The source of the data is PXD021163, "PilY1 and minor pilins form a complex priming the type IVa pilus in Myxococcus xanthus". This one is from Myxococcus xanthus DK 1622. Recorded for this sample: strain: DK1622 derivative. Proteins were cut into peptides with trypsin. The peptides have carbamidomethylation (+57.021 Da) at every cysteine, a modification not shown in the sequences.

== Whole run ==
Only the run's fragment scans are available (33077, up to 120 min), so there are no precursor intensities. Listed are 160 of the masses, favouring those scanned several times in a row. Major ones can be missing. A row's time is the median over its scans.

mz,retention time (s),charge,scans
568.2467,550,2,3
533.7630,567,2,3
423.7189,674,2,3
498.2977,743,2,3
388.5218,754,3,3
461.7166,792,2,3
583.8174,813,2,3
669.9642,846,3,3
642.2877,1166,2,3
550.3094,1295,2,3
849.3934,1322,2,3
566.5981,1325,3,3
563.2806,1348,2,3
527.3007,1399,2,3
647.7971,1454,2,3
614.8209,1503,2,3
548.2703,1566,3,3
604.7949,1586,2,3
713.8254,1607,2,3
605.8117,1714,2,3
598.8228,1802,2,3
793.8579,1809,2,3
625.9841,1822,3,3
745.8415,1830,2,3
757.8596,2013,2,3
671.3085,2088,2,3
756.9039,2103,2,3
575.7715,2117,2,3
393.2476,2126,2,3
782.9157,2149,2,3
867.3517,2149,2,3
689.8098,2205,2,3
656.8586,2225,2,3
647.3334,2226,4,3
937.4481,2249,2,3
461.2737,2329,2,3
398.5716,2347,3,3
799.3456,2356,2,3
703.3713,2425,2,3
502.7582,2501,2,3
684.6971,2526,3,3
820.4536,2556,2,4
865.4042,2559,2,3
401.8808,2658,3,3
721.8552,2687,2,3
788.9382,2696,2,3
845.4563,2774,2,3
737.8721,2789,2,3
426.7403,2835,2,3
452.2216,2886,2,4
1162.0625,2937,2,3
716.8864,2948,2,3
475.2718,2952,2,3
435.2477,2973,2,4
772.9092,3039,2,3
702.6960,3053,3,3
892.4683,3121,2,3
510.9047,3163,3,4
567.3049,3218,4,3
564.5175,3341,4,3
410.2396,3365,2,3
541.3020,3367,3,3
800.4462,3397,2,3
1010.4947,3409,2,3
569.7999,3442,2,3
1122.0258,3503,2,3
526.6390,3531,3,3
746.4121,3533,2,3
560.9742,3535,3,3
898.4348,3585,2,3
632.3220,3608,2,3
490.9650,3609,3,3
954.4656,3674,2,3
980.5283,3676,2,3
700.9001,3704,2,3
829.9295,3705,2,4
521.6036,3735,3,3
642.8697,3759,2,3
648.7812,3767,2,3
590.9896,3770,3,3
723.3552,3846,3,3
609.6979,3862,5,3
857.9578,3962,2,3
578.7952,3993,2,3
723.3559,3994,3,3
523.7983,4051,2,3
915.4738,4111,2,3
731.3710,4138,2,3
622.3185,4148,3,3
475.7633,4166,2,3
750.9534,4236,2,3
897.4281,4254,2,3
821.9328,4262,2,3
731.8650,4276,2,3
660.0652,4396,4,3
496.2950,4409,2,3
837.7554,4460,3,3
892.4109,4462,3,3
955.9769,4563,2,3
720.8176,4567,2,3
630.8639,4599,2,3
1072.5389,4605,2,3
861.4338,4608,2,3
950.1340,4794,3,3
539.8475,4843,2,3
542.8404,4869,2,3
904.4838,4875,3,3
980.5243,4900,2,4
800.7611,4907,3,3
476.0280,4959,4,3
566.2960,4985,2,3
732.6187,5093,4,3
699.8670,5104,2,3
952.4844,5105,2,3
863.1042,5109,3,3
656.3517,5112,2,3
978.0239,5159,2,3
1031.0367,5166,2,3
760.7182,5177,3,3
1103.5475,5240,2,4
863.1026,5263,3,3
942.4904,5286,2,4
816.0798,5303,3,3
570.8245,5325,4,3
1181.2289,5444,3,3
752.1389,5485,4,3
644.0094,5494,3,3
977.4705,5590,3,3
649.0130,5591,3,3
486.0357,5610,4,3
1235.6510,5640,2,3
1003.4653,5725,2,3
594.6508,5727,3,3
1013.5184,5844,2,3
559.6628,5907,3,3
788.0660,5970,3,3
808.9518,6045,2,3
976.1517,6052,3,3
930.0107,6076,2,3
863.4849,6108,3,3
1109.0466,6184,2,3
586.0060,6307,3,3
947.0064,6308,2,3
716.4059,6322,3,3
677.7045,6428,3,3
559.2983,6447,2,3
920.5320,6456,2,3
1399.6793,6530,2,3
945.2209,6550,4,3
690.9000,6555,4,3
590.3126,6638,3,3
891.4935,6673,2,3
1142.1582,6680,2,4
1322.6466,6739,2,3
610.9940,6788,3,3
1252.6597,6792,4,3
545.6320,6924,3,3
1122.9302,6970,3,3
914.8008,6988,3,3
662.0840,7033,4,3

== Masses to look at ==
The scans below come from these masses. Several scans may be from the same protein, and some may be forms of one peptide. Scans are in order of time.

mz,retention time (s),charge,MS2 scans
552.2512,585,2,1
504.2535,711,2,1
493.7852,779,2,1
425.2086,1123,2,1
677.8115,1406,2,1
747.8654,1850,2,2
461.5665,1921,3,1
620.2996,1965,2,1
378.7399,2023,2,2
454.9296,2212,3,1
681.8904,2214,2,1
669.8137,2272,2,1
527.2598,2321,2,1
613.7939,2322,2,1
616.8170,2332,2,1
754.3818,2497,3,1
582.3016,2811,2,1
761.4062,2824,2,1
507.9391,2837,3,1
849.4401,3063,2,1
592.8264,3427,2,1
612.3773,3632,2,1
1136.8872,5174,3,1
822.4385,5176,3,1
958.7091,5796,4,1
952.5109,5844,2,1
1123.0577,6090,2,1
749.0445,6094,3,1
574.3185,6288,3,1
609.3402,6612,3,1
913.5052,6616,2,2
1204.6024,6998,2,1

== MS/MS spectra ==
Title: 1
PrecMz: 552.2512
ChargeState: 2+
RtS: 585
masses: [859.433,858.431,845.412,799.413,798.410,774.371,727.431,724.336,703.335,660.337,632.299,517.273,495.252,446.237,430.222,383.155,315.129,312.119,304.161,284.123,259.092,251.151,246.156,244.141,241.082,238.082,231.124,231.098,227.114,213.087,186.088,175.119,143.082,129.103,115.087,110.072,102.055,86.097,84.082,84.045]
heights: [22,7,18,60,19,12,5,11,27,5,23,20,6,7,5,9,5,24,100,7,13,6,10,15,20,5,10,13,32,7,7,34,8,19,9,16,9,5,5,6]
Peak annotations: 175.119 (y1), 246.156 (y2), 446.237 (y4), 517.273 (y5), 632.299 (y6), 703.335 (y7), 774.371 (y8), 845.412 (y9), 259.092 (b2), 241.082 (b2-H2O), 312.119 (b3-H2O), 383.155 (b4-H2O), 102.055 (a1), 231.098 (a2), 84.045 (E-H2O immonium)
Best hit: EEAAADAAEAR
Assignment confidence: 0.99

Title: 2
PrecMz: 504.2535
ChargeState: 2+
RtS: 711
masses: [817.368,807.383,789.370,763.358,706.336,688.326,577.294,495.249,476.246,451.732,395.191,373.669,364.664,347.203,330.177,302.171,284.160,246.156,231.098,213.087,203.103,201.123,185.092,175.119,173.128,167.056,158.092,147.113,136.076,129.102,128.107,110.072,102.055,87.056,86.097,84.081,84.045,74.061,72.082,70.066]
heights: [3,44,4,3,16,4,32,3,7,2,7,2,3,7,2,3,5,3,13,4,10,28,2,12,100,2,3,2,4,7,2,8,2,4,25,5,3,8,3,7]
Peak annotations: 175.119 (y1), 246.156 (y2), 347.203 (y3), 476.246 (y4), 577.294 (y5), 706.336 (y6), 807.383 (y7), 201.123 (b2), 302.171 (b3), 158.092 (y1-NH3), 330.177 (y3-NH3), 688.326 (y6-H2O), 789.370 (y7-H2O), 395.191 (y7-H2O++), 451.732 (y8-H2O++), 284.160 (b3-H2O), 173.128 (a2), 495.249 (prec-H2O++), 203.103 (internal TE-CO), 213.087 (internal TE-H2O), 231.098 (internal TE), 74.061 (T immonium), 84.045 (E-H2O immonium), 86.097 (L/I immonium), 102.055 (E immonium)
Best hit: SLTETETAR
Assignment confidence: 0.99

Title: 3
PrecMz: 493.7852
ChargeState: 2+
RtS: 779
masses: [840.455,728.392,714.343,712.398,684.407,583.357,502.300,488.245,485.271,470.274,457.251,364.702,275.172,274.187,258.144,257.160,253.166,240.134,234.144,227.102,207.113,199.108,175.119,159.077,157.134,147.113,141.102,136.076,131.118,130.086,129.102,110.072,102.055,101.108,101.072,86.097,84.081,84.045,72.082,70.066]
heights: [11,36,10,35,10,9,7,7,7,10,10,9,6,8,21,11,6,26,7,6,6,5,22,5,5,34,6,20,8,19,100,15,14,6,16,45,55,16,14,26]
Peak annotations: 147.113 (y1), 275.172 (y2), 470.274 (b4), 583.357 (b5), 712.398 (b6), 840.455 (b7), 129.102 (y1-H2O), 130.086 (y1-NH3), 257.160 (y2-H2O), 258.144 (y2-NH3), 253.166 (b2-NH3), 684.407 (a6), 485.271 (prec-NH3++), 84.045 (E-H2O immonium), 84.081 (K-NH3 immonium), 86.097 (L/I immonium), 101.072 (Q immonium), 101.108 (K immonium), 102.055 (E immonium)
Best hit: LRAELEQK
Assignment confidence: 0.98

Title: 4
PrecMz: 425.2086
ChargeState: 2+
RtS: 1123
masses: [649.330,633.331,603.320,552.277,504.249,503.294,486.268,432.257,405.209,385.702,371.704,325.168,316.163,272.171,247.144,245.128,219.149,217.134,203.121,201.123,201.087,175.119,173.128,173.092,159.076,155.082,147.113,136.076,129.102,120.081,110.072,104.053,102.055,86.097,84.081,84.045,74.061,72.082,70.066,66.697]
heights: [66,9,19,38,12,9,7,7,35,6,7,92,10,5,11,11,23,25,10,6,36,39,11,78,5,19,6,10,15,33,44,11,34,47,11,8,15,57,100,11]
Peak annotations: 175.119 (y1), 405.209 (y3), 552.277 (y4), 649.330 (y5), 325.168 (y5++), 201.087 (b2), 316.163 (y5-H2O++), 173.092 (a2), 217.134 (internal PF-CO), 245.128 (internal PF), 70.066 (P immonium), 74.061 (T immonium), 84.045 (E-H2O immonium), 102.055 (E immonium), 120.081 (F immonium)
Best hit: AEPFTER
Assignment confidence: 0.95

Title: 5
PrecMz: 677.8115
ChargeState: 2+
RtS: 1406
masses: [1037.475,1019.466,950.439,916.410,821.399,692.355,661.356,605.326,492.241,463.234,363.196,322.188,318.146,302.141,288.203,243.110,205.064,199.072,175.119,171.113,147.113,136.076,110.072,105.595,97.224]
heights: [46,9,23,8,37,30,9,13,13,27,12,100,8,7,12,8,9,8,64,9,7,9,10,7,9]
Peak annotations: 175.119 (y1), 363.196 (y3), 492.241 (y4), 605.326 (y5), 692.355 (y6), 821.399 (y7), 950.439 (y8), 1037.475 (y9), 171.113 (b2), 318.146 (b3), 1019.466 (y9-H2O), 205.064 (internal GM[Oxidation])
Best hit: LGM[Oxidation]SEESLESTR
Assignment confidence: 0.99

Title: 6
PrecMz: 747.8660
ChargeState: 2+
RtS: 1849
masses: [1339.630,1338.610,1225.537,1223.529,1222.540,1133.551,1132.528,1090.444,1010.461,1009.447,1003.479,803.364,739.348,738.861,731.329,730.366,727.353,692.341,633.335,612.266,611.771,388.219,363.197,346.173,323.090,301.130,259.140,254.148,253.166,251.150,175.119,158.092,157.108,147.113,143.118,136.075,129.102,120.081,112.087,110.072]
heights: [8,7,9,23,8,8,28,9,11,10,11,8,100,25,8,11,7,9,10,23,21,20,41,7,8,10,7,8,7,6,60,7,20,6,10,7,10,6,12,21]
Peak annotations: 175.119 (y1), 363.197 (y3), 1225.537 (y11), 1338.610 (y12), 803.364 (b7), 1003.479 (b9), 1132.528 (b10), 157.108 (y1-H2O), 158.092 (y1-NH3), 259.140 (y2-NH3), 346.173 (y3-NH3), 253.166 (b2-NH3), 738.861 (prec-H2O++), 739.348 (prec-NH3++), 112.087 (R-NH3 immonium)
Best hit: RLGMSEESLESTR
Assignment confidence: 0.99

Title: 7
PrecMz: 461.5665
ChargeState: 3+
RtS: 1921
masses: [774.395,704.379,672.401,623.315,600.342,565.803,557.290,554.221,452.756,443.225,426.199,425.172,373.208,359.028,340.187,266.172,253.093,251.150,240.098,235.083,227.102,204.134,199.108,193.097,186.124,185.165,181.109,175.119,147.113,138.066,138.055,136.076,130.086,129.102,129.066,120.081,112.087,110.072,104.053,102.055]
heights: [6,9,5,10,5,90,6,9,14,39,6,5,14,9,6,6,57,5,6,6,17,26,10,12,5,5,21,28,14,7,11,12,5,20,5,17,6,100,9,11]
Peak annotations: 175.119 (y1), 266.172 (y4++), 452.756 (y7++), 565.803 (y9++), 623.315 (y10++), 253.093 (b2), 240.098 (b4++), 774.395 (y6-NH3), 557.290 (y9-NH3++), 235.083 (b2-H2O), 199.108 (internal PE-CO), 227.102 (internal PE), 340.187 (internal PEL), 102.055 (E immonium), 104.053 (M immonium), 110.072 (H immonium), 112.087 (R-NH3 immonium)
Best hit: HDPELMESLRR
Assignment confidence: 0.99

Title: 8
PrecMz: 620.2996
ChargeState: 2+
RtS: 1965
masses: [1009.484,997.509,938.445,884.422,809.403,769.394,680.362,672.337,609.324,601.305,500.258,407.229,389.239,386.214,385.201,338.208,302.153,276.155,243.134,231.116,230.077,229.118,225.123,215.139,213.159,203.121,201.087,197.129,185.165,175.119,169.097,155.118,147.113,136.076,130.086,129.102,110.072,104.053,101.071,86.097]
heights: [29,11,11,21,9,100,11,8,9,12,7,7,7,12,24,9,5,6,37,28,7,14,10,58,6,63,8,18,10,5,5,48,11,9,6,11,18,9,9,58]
Peak annotations: 147.113 (y1), 276.155 (y2), 389.239 (y3), 609.324 (y5), 680.362 (y6), 809.403 (y7), 938.445 (y8), 1009.484 (y9), 231.116 (b2), 302.153 (b3), 129.102 (y1-H2O), 130.086 (y1-NH3), 203.121 (a2), 86.097 (L/I immonium), 104.053 (M immonium), 136.076 (Y immonium)
Best hit: VMAEEAGYIEK
Assignment confidence: 0.99
Likely also present: ELLDPATNPNR [z=2] - 175.119 (y1), 243.134 (b2), 386.214 (y3), 500.258 (y4), 601.305 (y5), 769.394 (y7), 884.422 (y8), 997.509 (y9)

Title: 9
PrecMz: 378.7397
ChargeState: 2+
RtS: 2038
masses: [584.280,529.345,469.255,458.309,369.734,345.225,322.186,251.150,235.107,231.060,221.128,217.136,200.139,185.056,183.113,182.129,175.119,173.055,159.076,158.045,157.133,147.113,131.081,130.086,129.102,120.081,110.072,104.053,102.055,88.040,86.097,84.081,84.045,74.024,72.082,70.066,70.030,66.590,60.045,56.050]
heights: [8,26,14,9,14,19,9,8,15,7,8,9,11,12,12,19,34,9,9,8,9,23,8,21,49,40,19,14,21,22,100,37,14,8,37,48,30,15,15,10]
Peak annotations: 175.119 (y1), 345.225 (y3), 458.309 (y4), 529.345 (y5), 200.139 (a2), 369.734 (prec-H2O++), 72.082 (V immonium), 84.045 (Q-NH3 immonium), 86.097 (L/I immonium)
Best hit: QVALGLR
Assignment confidence: 0.95

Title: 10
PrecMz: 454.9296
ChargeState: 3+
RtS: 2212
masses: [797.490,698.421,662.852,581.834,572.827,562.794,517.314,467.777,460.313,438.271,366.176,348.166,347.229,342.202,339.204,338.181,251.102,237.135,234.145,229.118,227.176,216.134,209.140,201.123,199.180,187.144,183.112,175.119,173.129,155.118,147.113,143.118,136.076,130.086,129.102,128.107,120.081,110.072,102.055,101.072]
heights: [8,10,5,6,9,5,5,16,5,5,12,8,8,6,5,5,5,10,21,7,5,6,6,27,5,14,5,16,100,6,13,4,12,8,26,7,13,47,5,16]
Peak annotations: 147.113 (y1), 234.145 (y2), 347.229 (y3), 460.313 (y4), 698.421 (y6), 797.490 (y7), 467.777 (y8++), 517.314 (y9++), 581.834 (y10++), 201.123 (b2), 129.102 (y1-H2O), 130.086 (y1-NH3), 216.134 (y2-H2O), 572.827 (y10-H2O++), 183.112 (b2-H2O), 173.129 (a2), 199.180 (internal LL-CO), 209.140 (internal VH-CO), 227.176 (internal LL), 229.118 (internal VE), 237.135 (internal VH), 338.181 (internal HVT), 348.166 (internal EVH-H2O), 366.176 (internal EVH), 102.055 (E immonium), 110.072 (H immonium)
Best hit: TVEVHVTHLLSK
Assignment confidence: 0.99

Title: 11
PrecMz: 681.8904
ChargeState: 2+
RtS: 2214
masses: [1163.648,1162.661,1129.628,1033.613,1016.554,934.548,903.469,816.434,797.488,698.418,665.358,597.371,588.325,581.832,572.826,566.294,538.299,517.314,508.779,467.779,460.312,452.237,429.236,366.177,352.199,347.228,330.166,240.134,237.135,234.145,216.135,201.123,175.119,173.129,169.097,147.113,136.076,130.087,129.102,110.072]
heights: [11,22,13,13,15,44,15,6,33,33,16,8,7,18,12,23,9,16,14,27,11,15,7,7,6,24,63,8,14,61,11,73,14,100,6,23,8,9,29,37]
The same neutral mass as scan 10, in a different charge state and at about the same time. The peaks in common include that scan's y2, y3, y4, y6, y7, y8++, y9++ and y10++.
Peak annotations: 147.113 (y1), 234.145 (y2), 347.228 (y3), 460.312 (y4), 597.371 (y5), 698.418 (y6), 797.488 (y7), 934.548 (y8), 467.779 (y8++), 1033.613 (y9), 517.314 (y9++), 1162.661 (y10), 581.832 (y10++), 201.123 (b2), 330.166 (b3), 429.236 (b4), 566.294 (b5), 665.358 (b6), 903.469 (b8), 452.237 (b8++), 1016.554 (b9), 508.779 (b9++), 1129.628 (b10), 129.102 (y1-H2O), 130.087 (y1-NH3), 216.135 (y2-H2O), 572.826 (y10-H2O++), 173.129 (a2), 538.299 (a5), 237.135 (internal VH), 352.199 (internal THL), 366.177 (internal EVH), 110.072 (H immonium)
Best hit: TVEVHVTHLLSK
Assignment confidence: 0.99

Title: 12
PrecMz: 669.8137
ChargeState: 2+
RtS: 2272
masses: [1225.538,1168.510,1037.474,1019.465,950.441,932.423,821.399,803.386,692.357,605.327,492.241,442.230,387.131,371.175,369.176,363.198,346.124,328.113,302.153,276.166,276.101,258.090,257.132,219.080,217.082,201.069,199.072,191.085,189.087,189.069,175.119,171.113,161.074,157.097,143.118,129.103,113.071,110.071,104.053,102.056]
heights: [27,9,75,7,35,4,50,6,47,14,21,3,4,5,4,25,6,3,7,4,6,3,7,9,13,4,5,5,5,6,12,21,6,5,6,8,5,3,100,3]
Compared with scan 5, this peptide measures about 16.00 Da lighter. Shared peaks include that scan's y1, y3, y4, y5, y6, y7, y8 and y9. Moved by the same mass: that scan's b3 to 302.153.
Peak annotations: 175.119 (y1), 276.166 (y2), 363.198 (y3), 492.241 (y4), 605.327 (y5), 692.357 (y6), 821.399 (y7), 950.441 (y8), 1037.474 (y9), 1168.510 (y10), 1225.538 (y11), 171.113 (b2), 302.153 (b3), 803.386 (y7-H2O), 932.423 (y8-H2O), 1019.465 (y9-H2O), 371.175 (b4-H2O), 143.118 (a2), 161.074 (internal GM-CO), 189.069 (internal GM), 189.087 (internal ST), 191.085 (internal MS-CO), 199.072 (internal SE-H2O), 201.069 (internal MS-H2O), 217.082 (internal SE), 219.080 (internal MS), 258.090 (internal GMS-H2O), 276.101 (internal GMS), 328.113 (internal SEE-H2O), 346.124 (internal SEE), 102.056 (E immonium), 104.053 (M immonium)
Best hit: LGMSEESLESTR
Assignment confidence: 0.99

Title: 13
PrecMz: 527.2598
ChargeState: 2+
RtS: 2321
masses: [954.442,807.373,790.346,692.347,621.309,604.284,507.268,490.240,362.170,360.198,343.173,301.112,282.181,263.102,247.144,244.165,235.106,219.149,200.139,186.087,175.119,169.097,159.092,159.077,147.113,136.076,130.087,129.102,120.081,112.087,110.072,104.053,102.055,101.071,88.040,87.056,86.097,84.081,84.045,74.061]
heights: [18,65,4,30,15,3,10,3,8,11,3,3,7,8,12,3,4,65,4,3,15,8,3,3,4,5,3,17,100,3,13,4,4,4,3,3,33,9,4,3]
Peak annotations: 175.119 (y1), 360.198 (y3), 507.268 (y4), 621.309 (y5), 692.347 (y6), 807.373 (y7), 954.442 (y8), 247.144 (b2), 362.170 (b3), 343.173 (y3-NH3), 490.240 (y4-NH3), 604.284 (y5-NH3), 790.346 (y7-NH3), 219.149 (a2), 186.087 (internal AN), 235.106 (internal FD-CO), 263.102 (internal FD), 301.112 (internal DAN), 84.045 (Q-NH3 immonium), 87.056 (N immonium), 88.040 (D immonium), 101.071 (Q immonium), 112.087 (R-NH3 immonium), 120.081 (F immonium)
Best hit: VFDANFGQR
Assignment confidence: 0.99

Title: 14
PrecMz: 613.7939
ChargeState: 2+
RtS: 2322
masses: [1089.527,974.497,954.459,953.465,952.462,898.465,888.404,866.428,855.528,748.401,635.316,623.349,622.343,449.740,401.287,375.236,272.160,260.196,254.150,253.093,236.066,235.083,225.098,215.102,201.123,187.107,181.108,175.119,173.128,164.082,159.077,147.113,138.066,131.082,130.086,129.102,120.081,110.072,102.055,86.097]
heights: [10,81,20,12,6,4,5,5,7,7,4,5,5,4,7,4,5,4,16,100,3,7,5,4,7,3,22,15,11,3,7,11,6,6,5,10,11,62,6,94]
Peak annotations: 175.119 (y1), 375.236 (y3), 635.316 (y5), 748.401 (y6), 974.497 (y8), 1089.527 (y9), 253.093 (b2), 235.083 (b2-H2O), 225.098 (a2), 173.128 (internal SL-CO), 201.123 (internal SL), 86.097 (L/I immonium), 102.055 (E immonium), 110.072 (H immonium)
Best hit: HDPELMESLR
Assignment confidence: 0.99

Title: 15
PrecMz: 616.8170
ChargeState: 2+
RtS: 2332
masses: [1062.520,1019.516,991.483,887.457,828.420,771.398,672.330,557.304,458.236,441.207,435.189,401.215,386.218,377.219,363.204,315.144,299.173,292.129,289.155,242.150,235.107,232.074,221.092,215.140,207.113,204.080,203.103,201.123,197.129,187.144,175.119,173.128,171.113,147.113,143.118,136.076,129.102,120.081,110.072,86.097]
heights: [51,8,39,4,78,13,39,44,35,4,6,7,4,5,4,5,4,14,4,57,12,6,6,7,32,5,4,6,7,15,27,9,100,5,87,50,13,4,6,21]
Peak annotations: 175.119 (y1), 401.215 (y3), 458.236 (y4), 557.304 (y5), 672.330 (y6), 771.398 (y7), 828.420 (y8), 991.483 (y9), 1062.520 (y10), 171.113 (b2), 242.150 (b3), 441.207 (y4-NH3), 143.118 (a2), 207.113 (internal AY-CO), 221.092 (internal YG), 235.107 (internal AY), 292.129 (internal AYG), 435.189 (internal YGVD), 136.076 (Y immonium)
Best hit: AVAYGVDVGPER
Assignment confidence: 0.99

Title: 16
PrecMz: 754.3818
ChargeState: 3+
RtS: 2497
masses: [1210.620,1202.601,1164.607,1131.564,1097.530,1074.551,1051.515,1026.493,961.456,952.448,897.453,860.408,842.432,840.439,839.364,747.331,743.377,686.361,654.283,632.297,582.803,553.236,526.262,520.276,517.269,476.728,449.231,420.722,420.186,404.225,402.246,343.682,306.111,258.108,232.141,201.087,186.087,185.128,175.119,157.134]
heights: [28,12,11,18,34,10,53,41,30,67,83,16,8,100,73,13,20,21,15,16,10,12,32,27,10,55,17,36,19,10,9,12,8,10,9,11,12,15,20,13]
Peak annotations: 175.119 (y1), 404.225 (y3), 686.361 (y6), 343.682 (y6++), 743.377 (y7), 840.439 (y8), 420.722 (y8++), 897.453 (y9), 449.231 (y9++), 1026.493 (y10), 1097.530 (y11), 1210.620 (y12), 553.236 (b5), 654.283 (b6), 839.364 (b8), 420.186 (b8++), 952.448 (b9), 476.728 (b9++), 1051.515 (b10), 526.262 (b10++), 1164.607 (b11), 582.803 (b11++), 157.134 (internal LA-CO), 185.128 (internal LA), 186.087 (internal GQ), 201.087 (internal AE), 258.108 (internal AEG)
Best hit: HQDTATGQLVLAEGPGPNATQR
Assignment confidence: 0.99

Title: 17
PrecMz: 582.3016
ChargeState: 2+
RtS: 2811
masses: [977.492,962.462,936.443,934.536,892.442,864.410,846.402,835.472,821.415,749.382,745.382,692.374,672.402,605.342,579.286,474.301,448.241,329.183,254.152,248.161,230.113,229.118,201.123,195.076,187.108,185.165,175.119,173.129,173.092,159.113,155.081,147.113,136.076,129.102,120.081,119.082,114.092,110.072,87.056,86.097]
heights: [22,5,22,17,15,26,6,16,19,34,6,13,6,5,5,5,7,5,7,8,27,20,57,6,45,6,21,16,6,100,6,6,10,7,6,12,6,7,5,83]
Peak annotations: 147.113 (y1), 248.161 (y2), 448.241 (y4), 749.382 (y7), 864.410 (y8), 977.492 (y9), 187.108 (b2), 129.102 (y1-H2O), 846.402 (y8-H2O), 159.113 (a2), 155.081 (internal GP), 201.123 (internal ID-CO), 229.118 (internal ID), 86.097 (L/I immonium), 120.081 (F immonium)
Best hit: SVIDGPFAETK
Assignment confidence: 0.99

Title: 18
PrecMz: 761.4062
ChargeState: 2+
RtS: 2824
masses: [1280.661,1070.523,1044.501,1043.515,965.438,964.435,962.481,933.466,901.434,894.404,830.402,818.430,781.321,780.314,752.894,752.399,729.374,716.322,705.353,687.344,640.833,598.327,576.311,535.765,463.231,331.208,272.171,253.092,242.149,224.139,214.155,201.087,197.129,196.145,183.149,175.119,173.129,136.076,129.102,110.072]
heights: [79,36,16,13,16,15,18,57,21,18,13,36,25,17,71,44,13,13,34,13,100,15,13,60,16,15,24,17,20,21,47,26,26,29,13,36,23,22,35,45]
Peak annotations: 175.119 (y1), 331.208 (y3), 705.353 (y7), 818.430 (y8), 933.466 (y9), 1070.523 (y10), 535.765 (y10++), 1280.661 (y12), 640.833 (y12++), 242.149 (b2), 224.139 (b2-H2O), 687.344 (b6-NH3), 214.155 (a2), 752.399 (prec-H2O++), 752.894 (prec-NH3++), 253.092 (internal HD), 463.231 (internal PLHD), 576.311 (internal PLHDL), 110.072 (H immonium)
Best hit: QLPLHDLSASEVGR
Assignment confidence: 0.99

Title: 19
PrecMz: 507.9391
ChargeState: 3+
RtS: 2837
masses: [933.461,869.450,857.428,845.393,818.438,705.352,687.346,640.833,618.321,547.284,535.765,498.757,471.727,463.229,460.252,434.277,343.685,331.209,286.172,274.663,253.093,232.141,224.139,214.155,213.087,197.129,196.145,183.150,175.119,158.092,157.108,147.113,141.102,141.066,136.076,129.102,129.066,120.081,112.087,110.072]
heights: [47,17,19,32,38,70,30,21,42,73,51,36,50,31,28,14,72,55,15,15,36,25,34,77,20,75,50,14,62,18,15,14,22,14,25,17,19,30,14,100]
The same neutral mass as scan 18, in a different charge state and at about the same time. Recurring here: that scan's y1, y3, y7, y8, y9, y10++ and y12++.
Peak annotations: 175.119 (y1), 232.141 (y2), 331.209 (y3), 460.252 (y4), 547.284 (y5), 618.321 (y6), 705.352 (y7), 818.438 (y8), 933.461 (y9), 535.765 (y10++), 640.833 (y12++), 157.108 (y1-H2O), 158.092 (y1-NH3), 224.139 (b2-H2O), 434.277 (b4-H2O), 286.172 (b5-H2O++), 687.346 (b6-NH3), 343.685 (b6-H2O++), 214.155 (a2), 253.093 (internal HD), 463.229 (internal PLHD), 110.072 (H immonium), 112.087 (R-NH3 immonium)
Best hit: QLPLHDLSASEVGR
Assignment confidence: 0.99

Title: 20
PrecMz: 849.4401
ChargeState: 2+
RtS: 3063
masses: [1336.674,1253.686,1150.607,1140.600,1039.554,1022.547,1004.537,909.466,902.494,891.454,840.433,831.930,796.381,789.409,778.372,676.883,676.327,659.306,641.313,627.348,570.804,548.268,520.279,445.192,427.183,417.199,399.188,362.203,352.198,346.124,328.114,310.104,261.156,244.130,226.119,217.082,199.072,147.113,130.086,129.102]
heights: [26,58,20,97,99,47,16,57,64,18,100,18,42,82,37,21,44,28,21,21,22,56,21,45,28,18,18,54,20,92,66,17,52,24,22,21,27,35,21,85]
Peak annotations: 147.113 (y1), 261.156 (y2), 362.203 (y3), 548.268 (y5), 676.327 (y6), 789.409 (y7), 902.494 (y8), 1039.554 (y9), 520.279 (y9++), 1140.600 (y10), 570.804 (y10++), 1253.686 (y11), 627.348 (y11++), 676.883 (y12++), 217.082 (b2), 346.124 (b3), 445.192 (b4), 796.381 (b7), 909.466 (b8), 1022.547 (b9), 1150.607 (b10), 1336.674 (b12), 129.102 (y1-H2O), 130.086 (y1-NH3), 244.130 (y2-NH3), 659.306 (y6-NH3), 199.072 (b2-H2O), 328.114 (b3-H2O), 427.183 (b4-H2O), 641.313 (b6-H2O), 778.372 (b7-H2O), 891.454 (b8-H2O), 1004.537 (b9-H2O), 417.199 (a4), 840.433 (prec-H2O++), 352.198 (internal LTH)
Best hit: ESEVLTHIIQGETNK
Assignment confidence: 0.99

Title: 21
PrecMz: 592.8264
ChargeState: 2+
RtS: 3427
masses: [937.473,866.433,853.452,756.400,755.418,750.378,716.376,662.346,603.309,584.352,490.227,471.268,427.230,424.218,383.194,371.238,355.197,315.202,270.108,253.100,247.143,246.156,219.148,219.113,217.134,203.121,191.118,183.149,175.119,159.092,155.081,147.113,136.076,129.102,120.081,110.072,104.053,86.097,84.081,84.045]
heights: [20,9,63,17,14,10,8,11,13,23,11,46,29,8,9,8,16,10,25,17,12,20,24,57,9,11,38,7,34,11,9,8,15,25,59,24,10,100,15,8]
Peak annotations: 175.119 (y1), 246.156 (y2), 471.268 (y5), 584.352 (y6), 756.400 (y8), 853.452 (y9), 427.230 (y9++), 219.113 (b2), 191.118 (a2), 155.081 (internal PG), 270.108 (internal PGD), 383.194 (internal IPGD), 86.097 (L/I immonium), 120.081 (F immonium)
Best hit: AFIPGDIPGAAR
Assignment confidence: 0.99

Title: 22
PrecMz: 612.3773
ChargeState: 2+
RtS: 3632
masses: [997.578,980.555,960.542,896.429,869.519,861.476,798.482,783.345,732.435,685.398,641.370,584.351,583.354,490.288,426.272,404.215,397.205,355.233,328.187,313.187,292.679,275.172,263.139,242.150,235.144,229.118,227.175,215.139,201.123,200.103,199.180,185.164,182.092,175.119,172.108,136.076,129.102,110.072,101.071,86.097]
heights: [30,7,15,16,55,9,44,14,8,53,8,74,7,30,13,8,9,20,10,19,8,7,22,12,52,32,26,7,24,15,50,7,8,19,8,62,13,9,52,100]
Peak annotations: 175.119 (y1), 584.351 (y5), 292.679 (y5++), 685.398 (y6), 798.482 (y7), 869.519 (y8), 997.578 (y9), 227.175 (b2), 355.233 (b3), 426.272 (b4), 980.555 (y9-NH3), 490.288 (y9-H2O++), 199.180 (a2), 172.108 (internal QA-CO), 200.103 (internal QA), 215.139 (internal LT), 242.150 (internal LQ), 313.187 (internal LQA), 86.097 (L/I immonium), 101.071 (Q immonium)
Best hit: LLQALTPALQR
Assignment confidence: 0.99

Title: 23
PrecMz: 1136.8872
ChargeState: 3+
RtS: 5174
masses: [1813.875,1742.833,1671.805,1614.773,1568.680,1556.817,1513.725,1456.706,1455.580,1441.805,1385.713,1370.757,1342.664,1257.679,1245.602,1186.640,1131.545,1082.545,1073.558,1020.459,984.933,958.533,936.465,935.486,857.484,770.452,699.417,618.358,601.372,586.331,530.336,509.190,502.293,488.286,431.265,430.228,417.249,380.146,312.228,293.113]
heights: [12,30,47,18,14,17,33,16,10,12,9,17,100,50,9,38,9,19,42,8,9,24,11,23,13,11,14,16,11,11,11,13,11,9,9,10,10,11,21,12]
Peak annotations: 430.228 (y4), 586.331 (y5), 699.417 (y6), 770.452 (y7), 857.484 (y8), 958.533 (y9), 1073.558 (y10), 1186.640 (y11), 1257.679 (y12), 1370.757 (y13), 1441.805 (y14), 1556.817 (y15), 380.146 (b3), 509.190 (b4), 1455.580 (b12), 1568.680 (b13)
Best hit: SEYEMDSLEKDQIGNIDALALDTSAIRPDAK
Assignment confidence: 0.99
Likely also present: VVIFAAGTGNPYFTTDTAASLR [z=2] - 312.228 (b3), 530.336 (b5), 601.372 (b6), 618.358 (y6), 1082.545 (y10), 1342.664 (y12), 1456.706 (y13), 1513.725 (y14), 1614.773 (y15), 1671.805 (y16), 1742.833 (y17), 1813.875 (y18)

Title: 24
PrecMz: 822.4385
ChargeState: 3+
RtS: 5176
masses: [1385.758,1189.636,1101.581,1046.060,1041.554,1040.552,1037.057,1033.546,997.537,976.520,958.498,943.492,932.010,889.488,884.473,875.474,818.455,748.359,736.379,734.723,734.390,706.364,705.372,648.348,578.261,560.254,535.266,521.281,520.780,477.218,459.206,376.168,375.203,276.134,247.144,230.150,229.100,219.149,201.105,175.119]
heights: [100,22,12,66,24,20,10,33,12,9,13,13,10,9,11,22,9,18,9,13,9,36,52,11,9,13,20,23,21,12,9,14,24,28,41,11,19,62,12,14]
Peak annotations: 175.119 (y1), 535.266 (y4), 648.348 (y5), 705.372 (y6), 818.455 (y7), 875.474 (y8), 976.520 (y9), 1033.546 (y10), 1189.636 (y12), 1385.758 (y14), 932.010 (y18++), 997.537 (y19++), 1046.060 (y20++), 247.144 (b2), 375.203 (b3), 1037.057 (y20-H2O++), 1101.581 (y21-NH3++), 219.149 (a2), 201.105 (internal PM-CO), 229.100 (internal PM), 230.150 (internal TK), 276.134 (internal FQ), 376.168 (internal PMF), 477.218 (internal PMFT), 578.261 (internal PMFTT), 706.364 (internal PMFTTK)
Best hit: VFQPMFTTKPVGVGTGLGLSICR
Assignment confidence: 0.99

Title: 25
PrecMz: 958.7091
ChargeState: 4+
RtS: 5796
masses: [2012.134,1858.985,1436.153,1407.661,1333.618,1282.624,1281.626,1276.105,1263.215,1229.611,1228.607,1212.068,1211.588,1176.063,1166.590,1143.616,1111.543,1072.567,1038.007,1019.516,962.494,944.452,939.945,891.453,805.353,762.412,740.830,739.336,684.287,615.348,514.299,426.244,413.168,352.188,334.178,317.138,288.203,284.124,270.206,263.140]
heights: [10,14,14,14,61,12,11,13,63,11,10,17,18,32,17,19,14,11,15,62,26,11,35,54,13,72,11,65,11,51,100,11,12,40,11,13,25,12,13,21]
Peak annotations: 288.203 (y2), 514.299 (y4), 615.348 (y5), 762.412 (y6), 891.453 (y7), 962.494 (y8), 1019.516 (y9), 1166.590 (y10), 317.138 (b2), 739.336 (b6), 684.287 (b12++), 740.830 (b13++), 805.353 (b14++), 939.945 (b16++), 1038.007 (b18++), 1111.543 (b19++), 1176.063 (b20++), 1211.588 (b21++), 1276.105 (b22++), 1333.618 (b23++), 284.124 (internal PGE), 413.168 (internal PGEE)
Best hit: RCPPPMPGEESELEIRPVFEAEDFGAEFTPELR
Assignment confidence: 0.99

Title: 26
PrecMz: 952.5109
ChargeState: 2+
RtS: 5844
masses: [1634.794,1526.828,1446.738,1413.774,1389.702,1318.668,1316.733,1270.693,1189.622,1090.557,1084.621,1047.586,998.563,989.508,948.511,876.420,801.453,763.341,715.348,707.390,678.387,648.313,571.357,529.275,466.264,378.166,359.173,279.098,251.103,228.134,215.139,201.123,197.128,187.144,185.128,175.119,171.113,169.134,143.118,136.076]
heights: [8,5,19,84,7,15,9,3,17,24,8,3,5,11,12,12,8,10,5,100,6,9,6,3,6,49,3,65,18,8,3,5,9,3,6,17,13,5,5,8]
Peak annotations: 175.119 (y1), 571.357 (y5), 801.453 (y7), 948.511 (y8), 1047.586 (y9), 1413.774 (y13), 707.390 (y13++), 279.098 (b2), 378.166 (b3), 251.103 (a2), 143.118 (internal AV-CO), 171.113 (internal AV), 466.264 (internal PPTAV), 136.076 (Y immonium)
Best hit: DYVIPPTAVFTESPLVR
Assignment confidence: 0.99

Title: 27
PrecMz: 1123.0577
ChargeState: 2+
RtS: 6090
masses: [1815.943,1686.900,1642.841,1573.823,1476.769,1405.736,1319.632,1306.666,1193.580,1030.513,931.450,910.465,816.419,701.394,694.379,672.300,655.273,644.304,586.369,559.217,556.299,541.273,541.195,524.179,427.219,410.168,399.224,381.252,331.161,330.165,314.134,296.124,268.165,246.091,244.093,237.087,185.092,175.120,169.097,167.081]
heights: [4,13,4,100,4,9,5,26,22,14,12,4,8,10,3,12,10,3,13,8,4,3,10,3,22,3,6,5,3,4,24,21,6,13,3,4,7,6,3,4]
Peak annotations: 175.120 (y1), 586.369 (y5), 701.394 (y6), 816.419 (y7), 931.450 (y8), 1030.513 (y9), 1193.580 (y10), 1306.666 (y11), 1405.736 (y12), 1476.769 (y13), 1573.823 (y14), 1686.900 (y15), 1815.943 (y16), 246.091 (b2), 559.217 (b5), 672.300 (b6), 655.273 (b6-NH3), 644.304 (a6), 167.081 (internal PS-H2O), 169.097 (internal PA), 185.092 (internal PS), 268.165 (internal PAV), 296.124 (internal PSE-H2O), 314.134 (internal PSE), 330.165 (internal SEL), 381.252 (internal LPAV), 427.219 (internal PSEL)
Best hit: MNPSELPAVLYVDDDALNLR
Assignment confidence: 0.99

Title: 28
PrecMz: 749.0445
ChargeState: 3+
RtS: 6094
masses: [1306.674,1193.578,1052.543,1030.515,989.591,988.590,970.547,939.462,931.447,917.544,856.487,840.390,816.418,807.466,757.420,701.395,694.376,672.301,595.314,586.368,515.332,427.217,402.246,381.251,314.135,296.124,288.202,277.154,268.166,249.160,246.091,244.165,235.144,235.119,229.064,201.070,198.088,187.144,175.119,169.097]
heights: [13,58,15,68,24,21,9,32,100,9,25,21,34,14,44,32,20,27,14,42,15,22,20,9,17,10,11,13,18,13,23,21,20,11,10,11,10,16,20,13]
The same neutral mass as scan 27, at another charge and at about the same time. Shared peaks include that scan's y1, y5, y6, y7, y8, y9, y10 and y11.
Peak annotations: 175.119 (y1), 288.202 (y2), 402.246 (y3), 515.332 (y4), 586.368 (y5), 701.395 (y6), 816.418 (y7), 931.447 (y8), 1030.515 (y9), 1193.578 (y10), 1306.674 (y11), 246.091 (b2), 672.301 (b6), 840.390 (b8), 939.462 (b9), 1052.543 (b10), 229.064 (b2-NH3), 169.097 (internal PA), 249.160 (internal LY-CO), 268.166 (internal PAV), 277.154 (internal LY), 296.124 (internal PSE-H2O), 314.135 (internal PSE), 381.251 (internal LPAV), 427.217 (internal PSEL)
Best hit: MNPSELPAVLYVDDDALNLR
Assignment confidence: 0.99

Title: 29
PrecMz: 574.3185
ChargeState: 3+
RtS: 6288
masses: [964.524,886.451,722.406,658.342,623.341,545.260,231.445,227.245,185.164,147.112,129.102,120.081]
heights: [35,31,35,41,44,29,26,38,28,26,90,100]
Peak annotations: 147.112 (y1), 623.341 (y5), 722.406 (y6), 964.524 (y8), 545.260 (b5), 658.342 (b6), 886.451 (b8), 129.102 (y1-H2O), 120.081 (F immonium)
Best hit: KESAEIVELVFDTLK
Assignment confidence: 0.99

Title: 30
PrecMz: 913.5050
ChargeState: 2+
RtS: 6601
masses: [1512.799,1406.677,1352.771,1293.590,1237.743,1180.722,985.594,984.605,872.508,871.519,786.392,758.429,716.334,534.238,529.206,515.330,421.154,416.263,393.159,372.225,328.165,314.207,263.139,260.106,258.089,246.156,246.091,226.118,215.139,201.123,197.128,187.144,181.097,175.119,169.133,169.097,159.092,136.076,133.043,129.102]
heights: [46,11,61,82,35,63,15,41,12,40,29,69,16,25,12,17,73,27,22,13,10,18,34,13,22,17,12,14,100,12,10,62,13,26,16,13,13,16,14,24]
Peak annotations: 175.119 (y1), 246.156 (y2), 416.263 (y4), 515.330 (y5), 758.429 (y7), 871.519 (y8), 984.605 (y9), 1180.722 (y11), 1237.743 (y12), 1352.771 (y13), 1512.799 (y14), 215.139 (b2), 314.207 (b3), 197.128 (b2-H2O), 187.144 (a2), 260.106 (internal VC), 133.043 (C(cam) immonium), 159.092 (W immonium)
Best hit: TLVCDGPVLLGWVGLAR
Assignment confidence: 0.99

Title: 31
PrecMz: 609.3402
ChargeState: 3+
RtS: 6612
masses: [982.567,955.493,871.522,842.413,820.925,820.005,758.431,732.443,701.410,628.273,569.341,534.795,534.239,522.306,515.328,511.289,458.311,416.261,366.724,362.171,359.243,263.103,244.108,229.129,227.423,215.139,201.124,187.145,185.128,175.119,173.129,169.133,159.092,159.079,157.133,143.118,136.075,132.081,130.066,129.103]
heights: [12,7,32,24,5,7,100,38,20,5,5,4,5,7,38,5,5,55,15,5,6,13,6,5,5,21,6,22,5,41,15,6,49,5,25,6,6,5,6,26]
Same neutral mass as scan 30, at another charge and at about the same time. The peaks in common include scan 30's b2, y1, y4, y5, y7 and y8.
Peak annotations: 175.119 (y1), 359.243 (y3), 416.261 (y4), 515.328 (y5), 701.410 (y6), 758.431 (y7), 871.522 (y8), 215.139 (b2), 842.413 (b8), 955.493 (b9), 229.129 (y2-NH3), 628.273 (b6-H2O), 187.145 (a2), 157.133 (internal LA-CO), 185.128 (internal LA), 244.108 (internal GW), 159.092 (W immonium)
Best hit: TLVCDGPVLLGWVGLAR
Assignment confidence: 0.99

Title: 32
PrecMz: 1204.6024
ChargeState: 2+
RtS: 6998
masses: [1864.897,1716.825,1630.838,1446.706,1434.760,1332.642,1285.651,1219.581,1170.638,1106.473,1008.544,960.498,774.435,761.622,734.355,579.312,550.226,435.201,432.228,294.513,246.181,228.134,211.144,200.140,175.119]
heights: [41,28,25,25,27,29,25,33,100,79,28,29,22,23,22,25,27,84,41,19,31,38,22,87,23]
Peak annotations: 175.119 (y1), 435.201 (y3), 550.226 (y4), 734.355 (y6), 1106.473 (y10), 1219.581 (y11), 1332.642 (y12), 1446.706 (y13)
Best hit: VVGPDYAFLNLLGAEDAIDMER
Assignment confidence: 0.90
Likely also present: NIFGIFSESQDPLADALQDSIK [z=2] - 228.134 (b2), 774.435 (y7), 960.498 (y9), 1170.638 (y11), 1716.825 (y16)

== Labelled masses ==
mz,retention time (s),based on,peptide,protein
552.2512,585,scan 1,EEAAADAAEAR,ihfA
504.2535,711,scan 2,SLTETETAR,"Transcriptional regulator, LuxR family (Q1CX69)"
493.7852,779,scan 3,LRAELEQK,DGPF domain protein (Q1CY90)
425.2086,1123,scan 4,AEPFTER,"Transcriptional regulator, LuxR family (Q1CX69)"
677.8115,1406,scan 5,LGM[Oxidation]SEESLESTR,"Transcriptional regulator, LuxR family (Q1CX69)"
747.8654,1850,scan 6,RLGMSEESLESTR,"Transcriptional regulator, LuxR family (Q1CX69)"
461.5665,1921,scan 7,HDPELMESLRR,"Transcriptional regulator, LuxR family (Q1CX69)"
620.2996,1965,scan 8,VMAEEAGYIEK,Immunity MXAN-0049 protein domain-containing protein (Q1DG91)
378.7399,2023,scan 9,QVALGLR,asgA
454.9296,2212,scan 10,TVEVHVTHLLSK,"Transcriptional regulator, LuxR family (Q1CX69)"
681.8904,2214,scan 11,TVEVHVTHLLSK,"Transcriptional regulator, LuxR family (Q1CX69)"
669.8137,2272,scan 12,LGMSEESLESTR,"Transcriptional regulator, LuxR family (Q1CX69)"
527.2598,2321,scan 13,VFDANFGQR,asgA
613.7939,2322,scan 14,HDPELMESLR,"Transcriptional regulator, LuxR family (Q1CX69)"
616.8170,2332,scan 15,AVAYGVDVGPER,"Transcriptional regulator, LuxR family (Q1CX69)"
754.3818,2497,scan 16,HQDTATGQLVLAEGPGPNATQR,STAS/SEC14 domain-containing protein (Q1CYN8)
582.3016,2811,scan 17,SVIDGPFAETK,DGPF domain protein (Q1CY90)
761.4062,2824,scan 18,QLPLHDLSASEVGR,"Transcriptional regulator, LuxR family (Q1CX69)"
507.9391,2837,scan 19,QLPLHDLSASEVGR,"Transcriptional regulator, LuxR family (Q1CX69)"
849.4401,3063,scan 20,ESEVLTHIIQGETNK,"Transcriptional regulator, LuxR family (Q1CX69)"
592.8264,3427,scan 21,AFIPGDIPGAAR,STAS/SEC14 domain-containing protein (Q1CYN8)
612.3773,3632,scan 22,LLQALTPALQR,"Transcriptional regulator, LuxR family (Q1CX69)"
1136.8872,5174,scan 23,SEYEMDSLEKDQIGNIDALALDTSAIRPDAK,Immunity MXAN-0049 protein domain-containing protein (Q1DG91)
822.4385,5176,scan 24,VFQPMFTTKPVGVGTGLGLSICR,asgA
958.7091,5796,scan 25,RCPPPMPGEESELEIRPVFEAEDFGAEFTPELR,DGPF domain protein (Q1CY90)
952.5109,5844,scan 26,DYVIPPTAVFTESPLVR,STAS/SEC14 domain-containing protein (Q1CYN8)
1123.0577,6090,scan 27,MNPSELPAVLYVDDDALNLR,asgA
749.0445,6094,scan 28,MNPSELPAVLYVDDDALNLR,asgA
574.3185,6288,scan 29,KESAEIVELVFDTLK,ihfA
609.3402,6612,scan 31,TLVCDGPVLLGWVGLAR,"Transcriptional regulator, LuxR family (Q1CX69)"
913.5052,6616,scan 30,TLVCDGPVLLGWVGLAR,"Transcriptional regulator, LuxR family (Q1CX69)"
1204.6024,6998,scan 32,VVGPDYAFLNLLGAEDAIDMER,Immunity MXAN-0049 protein domain-containing protein (Q1DG91)

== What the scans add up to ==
- Scans 1 and 29: 2 peptides of Integration host factor subunit alpha (ihfA, Q1D6D8). These scans cover residues 19-33 and 105-115 of its 129 residues.
- Scans 2, 4, 5, 6, 7, 10, 11, 12, 14, 15, 18, 19, 20, 22, 30 and 31: 12 peptides of Transcriptional regulator, LuxR family (MXAN_6889, Q1CX69). These scans cover residues 45-56, 110-145, 169-192, 196-206, 258-268, 321-335 and 347-358 of its 375 residues.
- Scans 3, 17 and 25: 3 peptides of DGPF domain protein (MXAN_6510, Q1CY90). These scans cover residues 63-73, 96-128 and 134-141 of its 144 residues.
- Scans 8, 23 and 32: 3 peptides of Immunity MXAN-0049 protein domain-containing protein (MXAN_0049, Q1DG91). These scans cover residues 8-18 and 100-152 of its 194 residues.
- Scans 9, 13, 24, 27 and 28: 4 peptides of histidine kinase (asgA, Q1D8Y4). These scans cover residues 1-29, 220-226 and 331-353 of its 385 residues.
- Scans 16, 21 and 26: 3 peptides of STAS/SEC14 domain-containing protein (MXAN_6361, Q1CYN8). These scans cover residues 88-109, 119-135 and 151-162 of its 186 residues.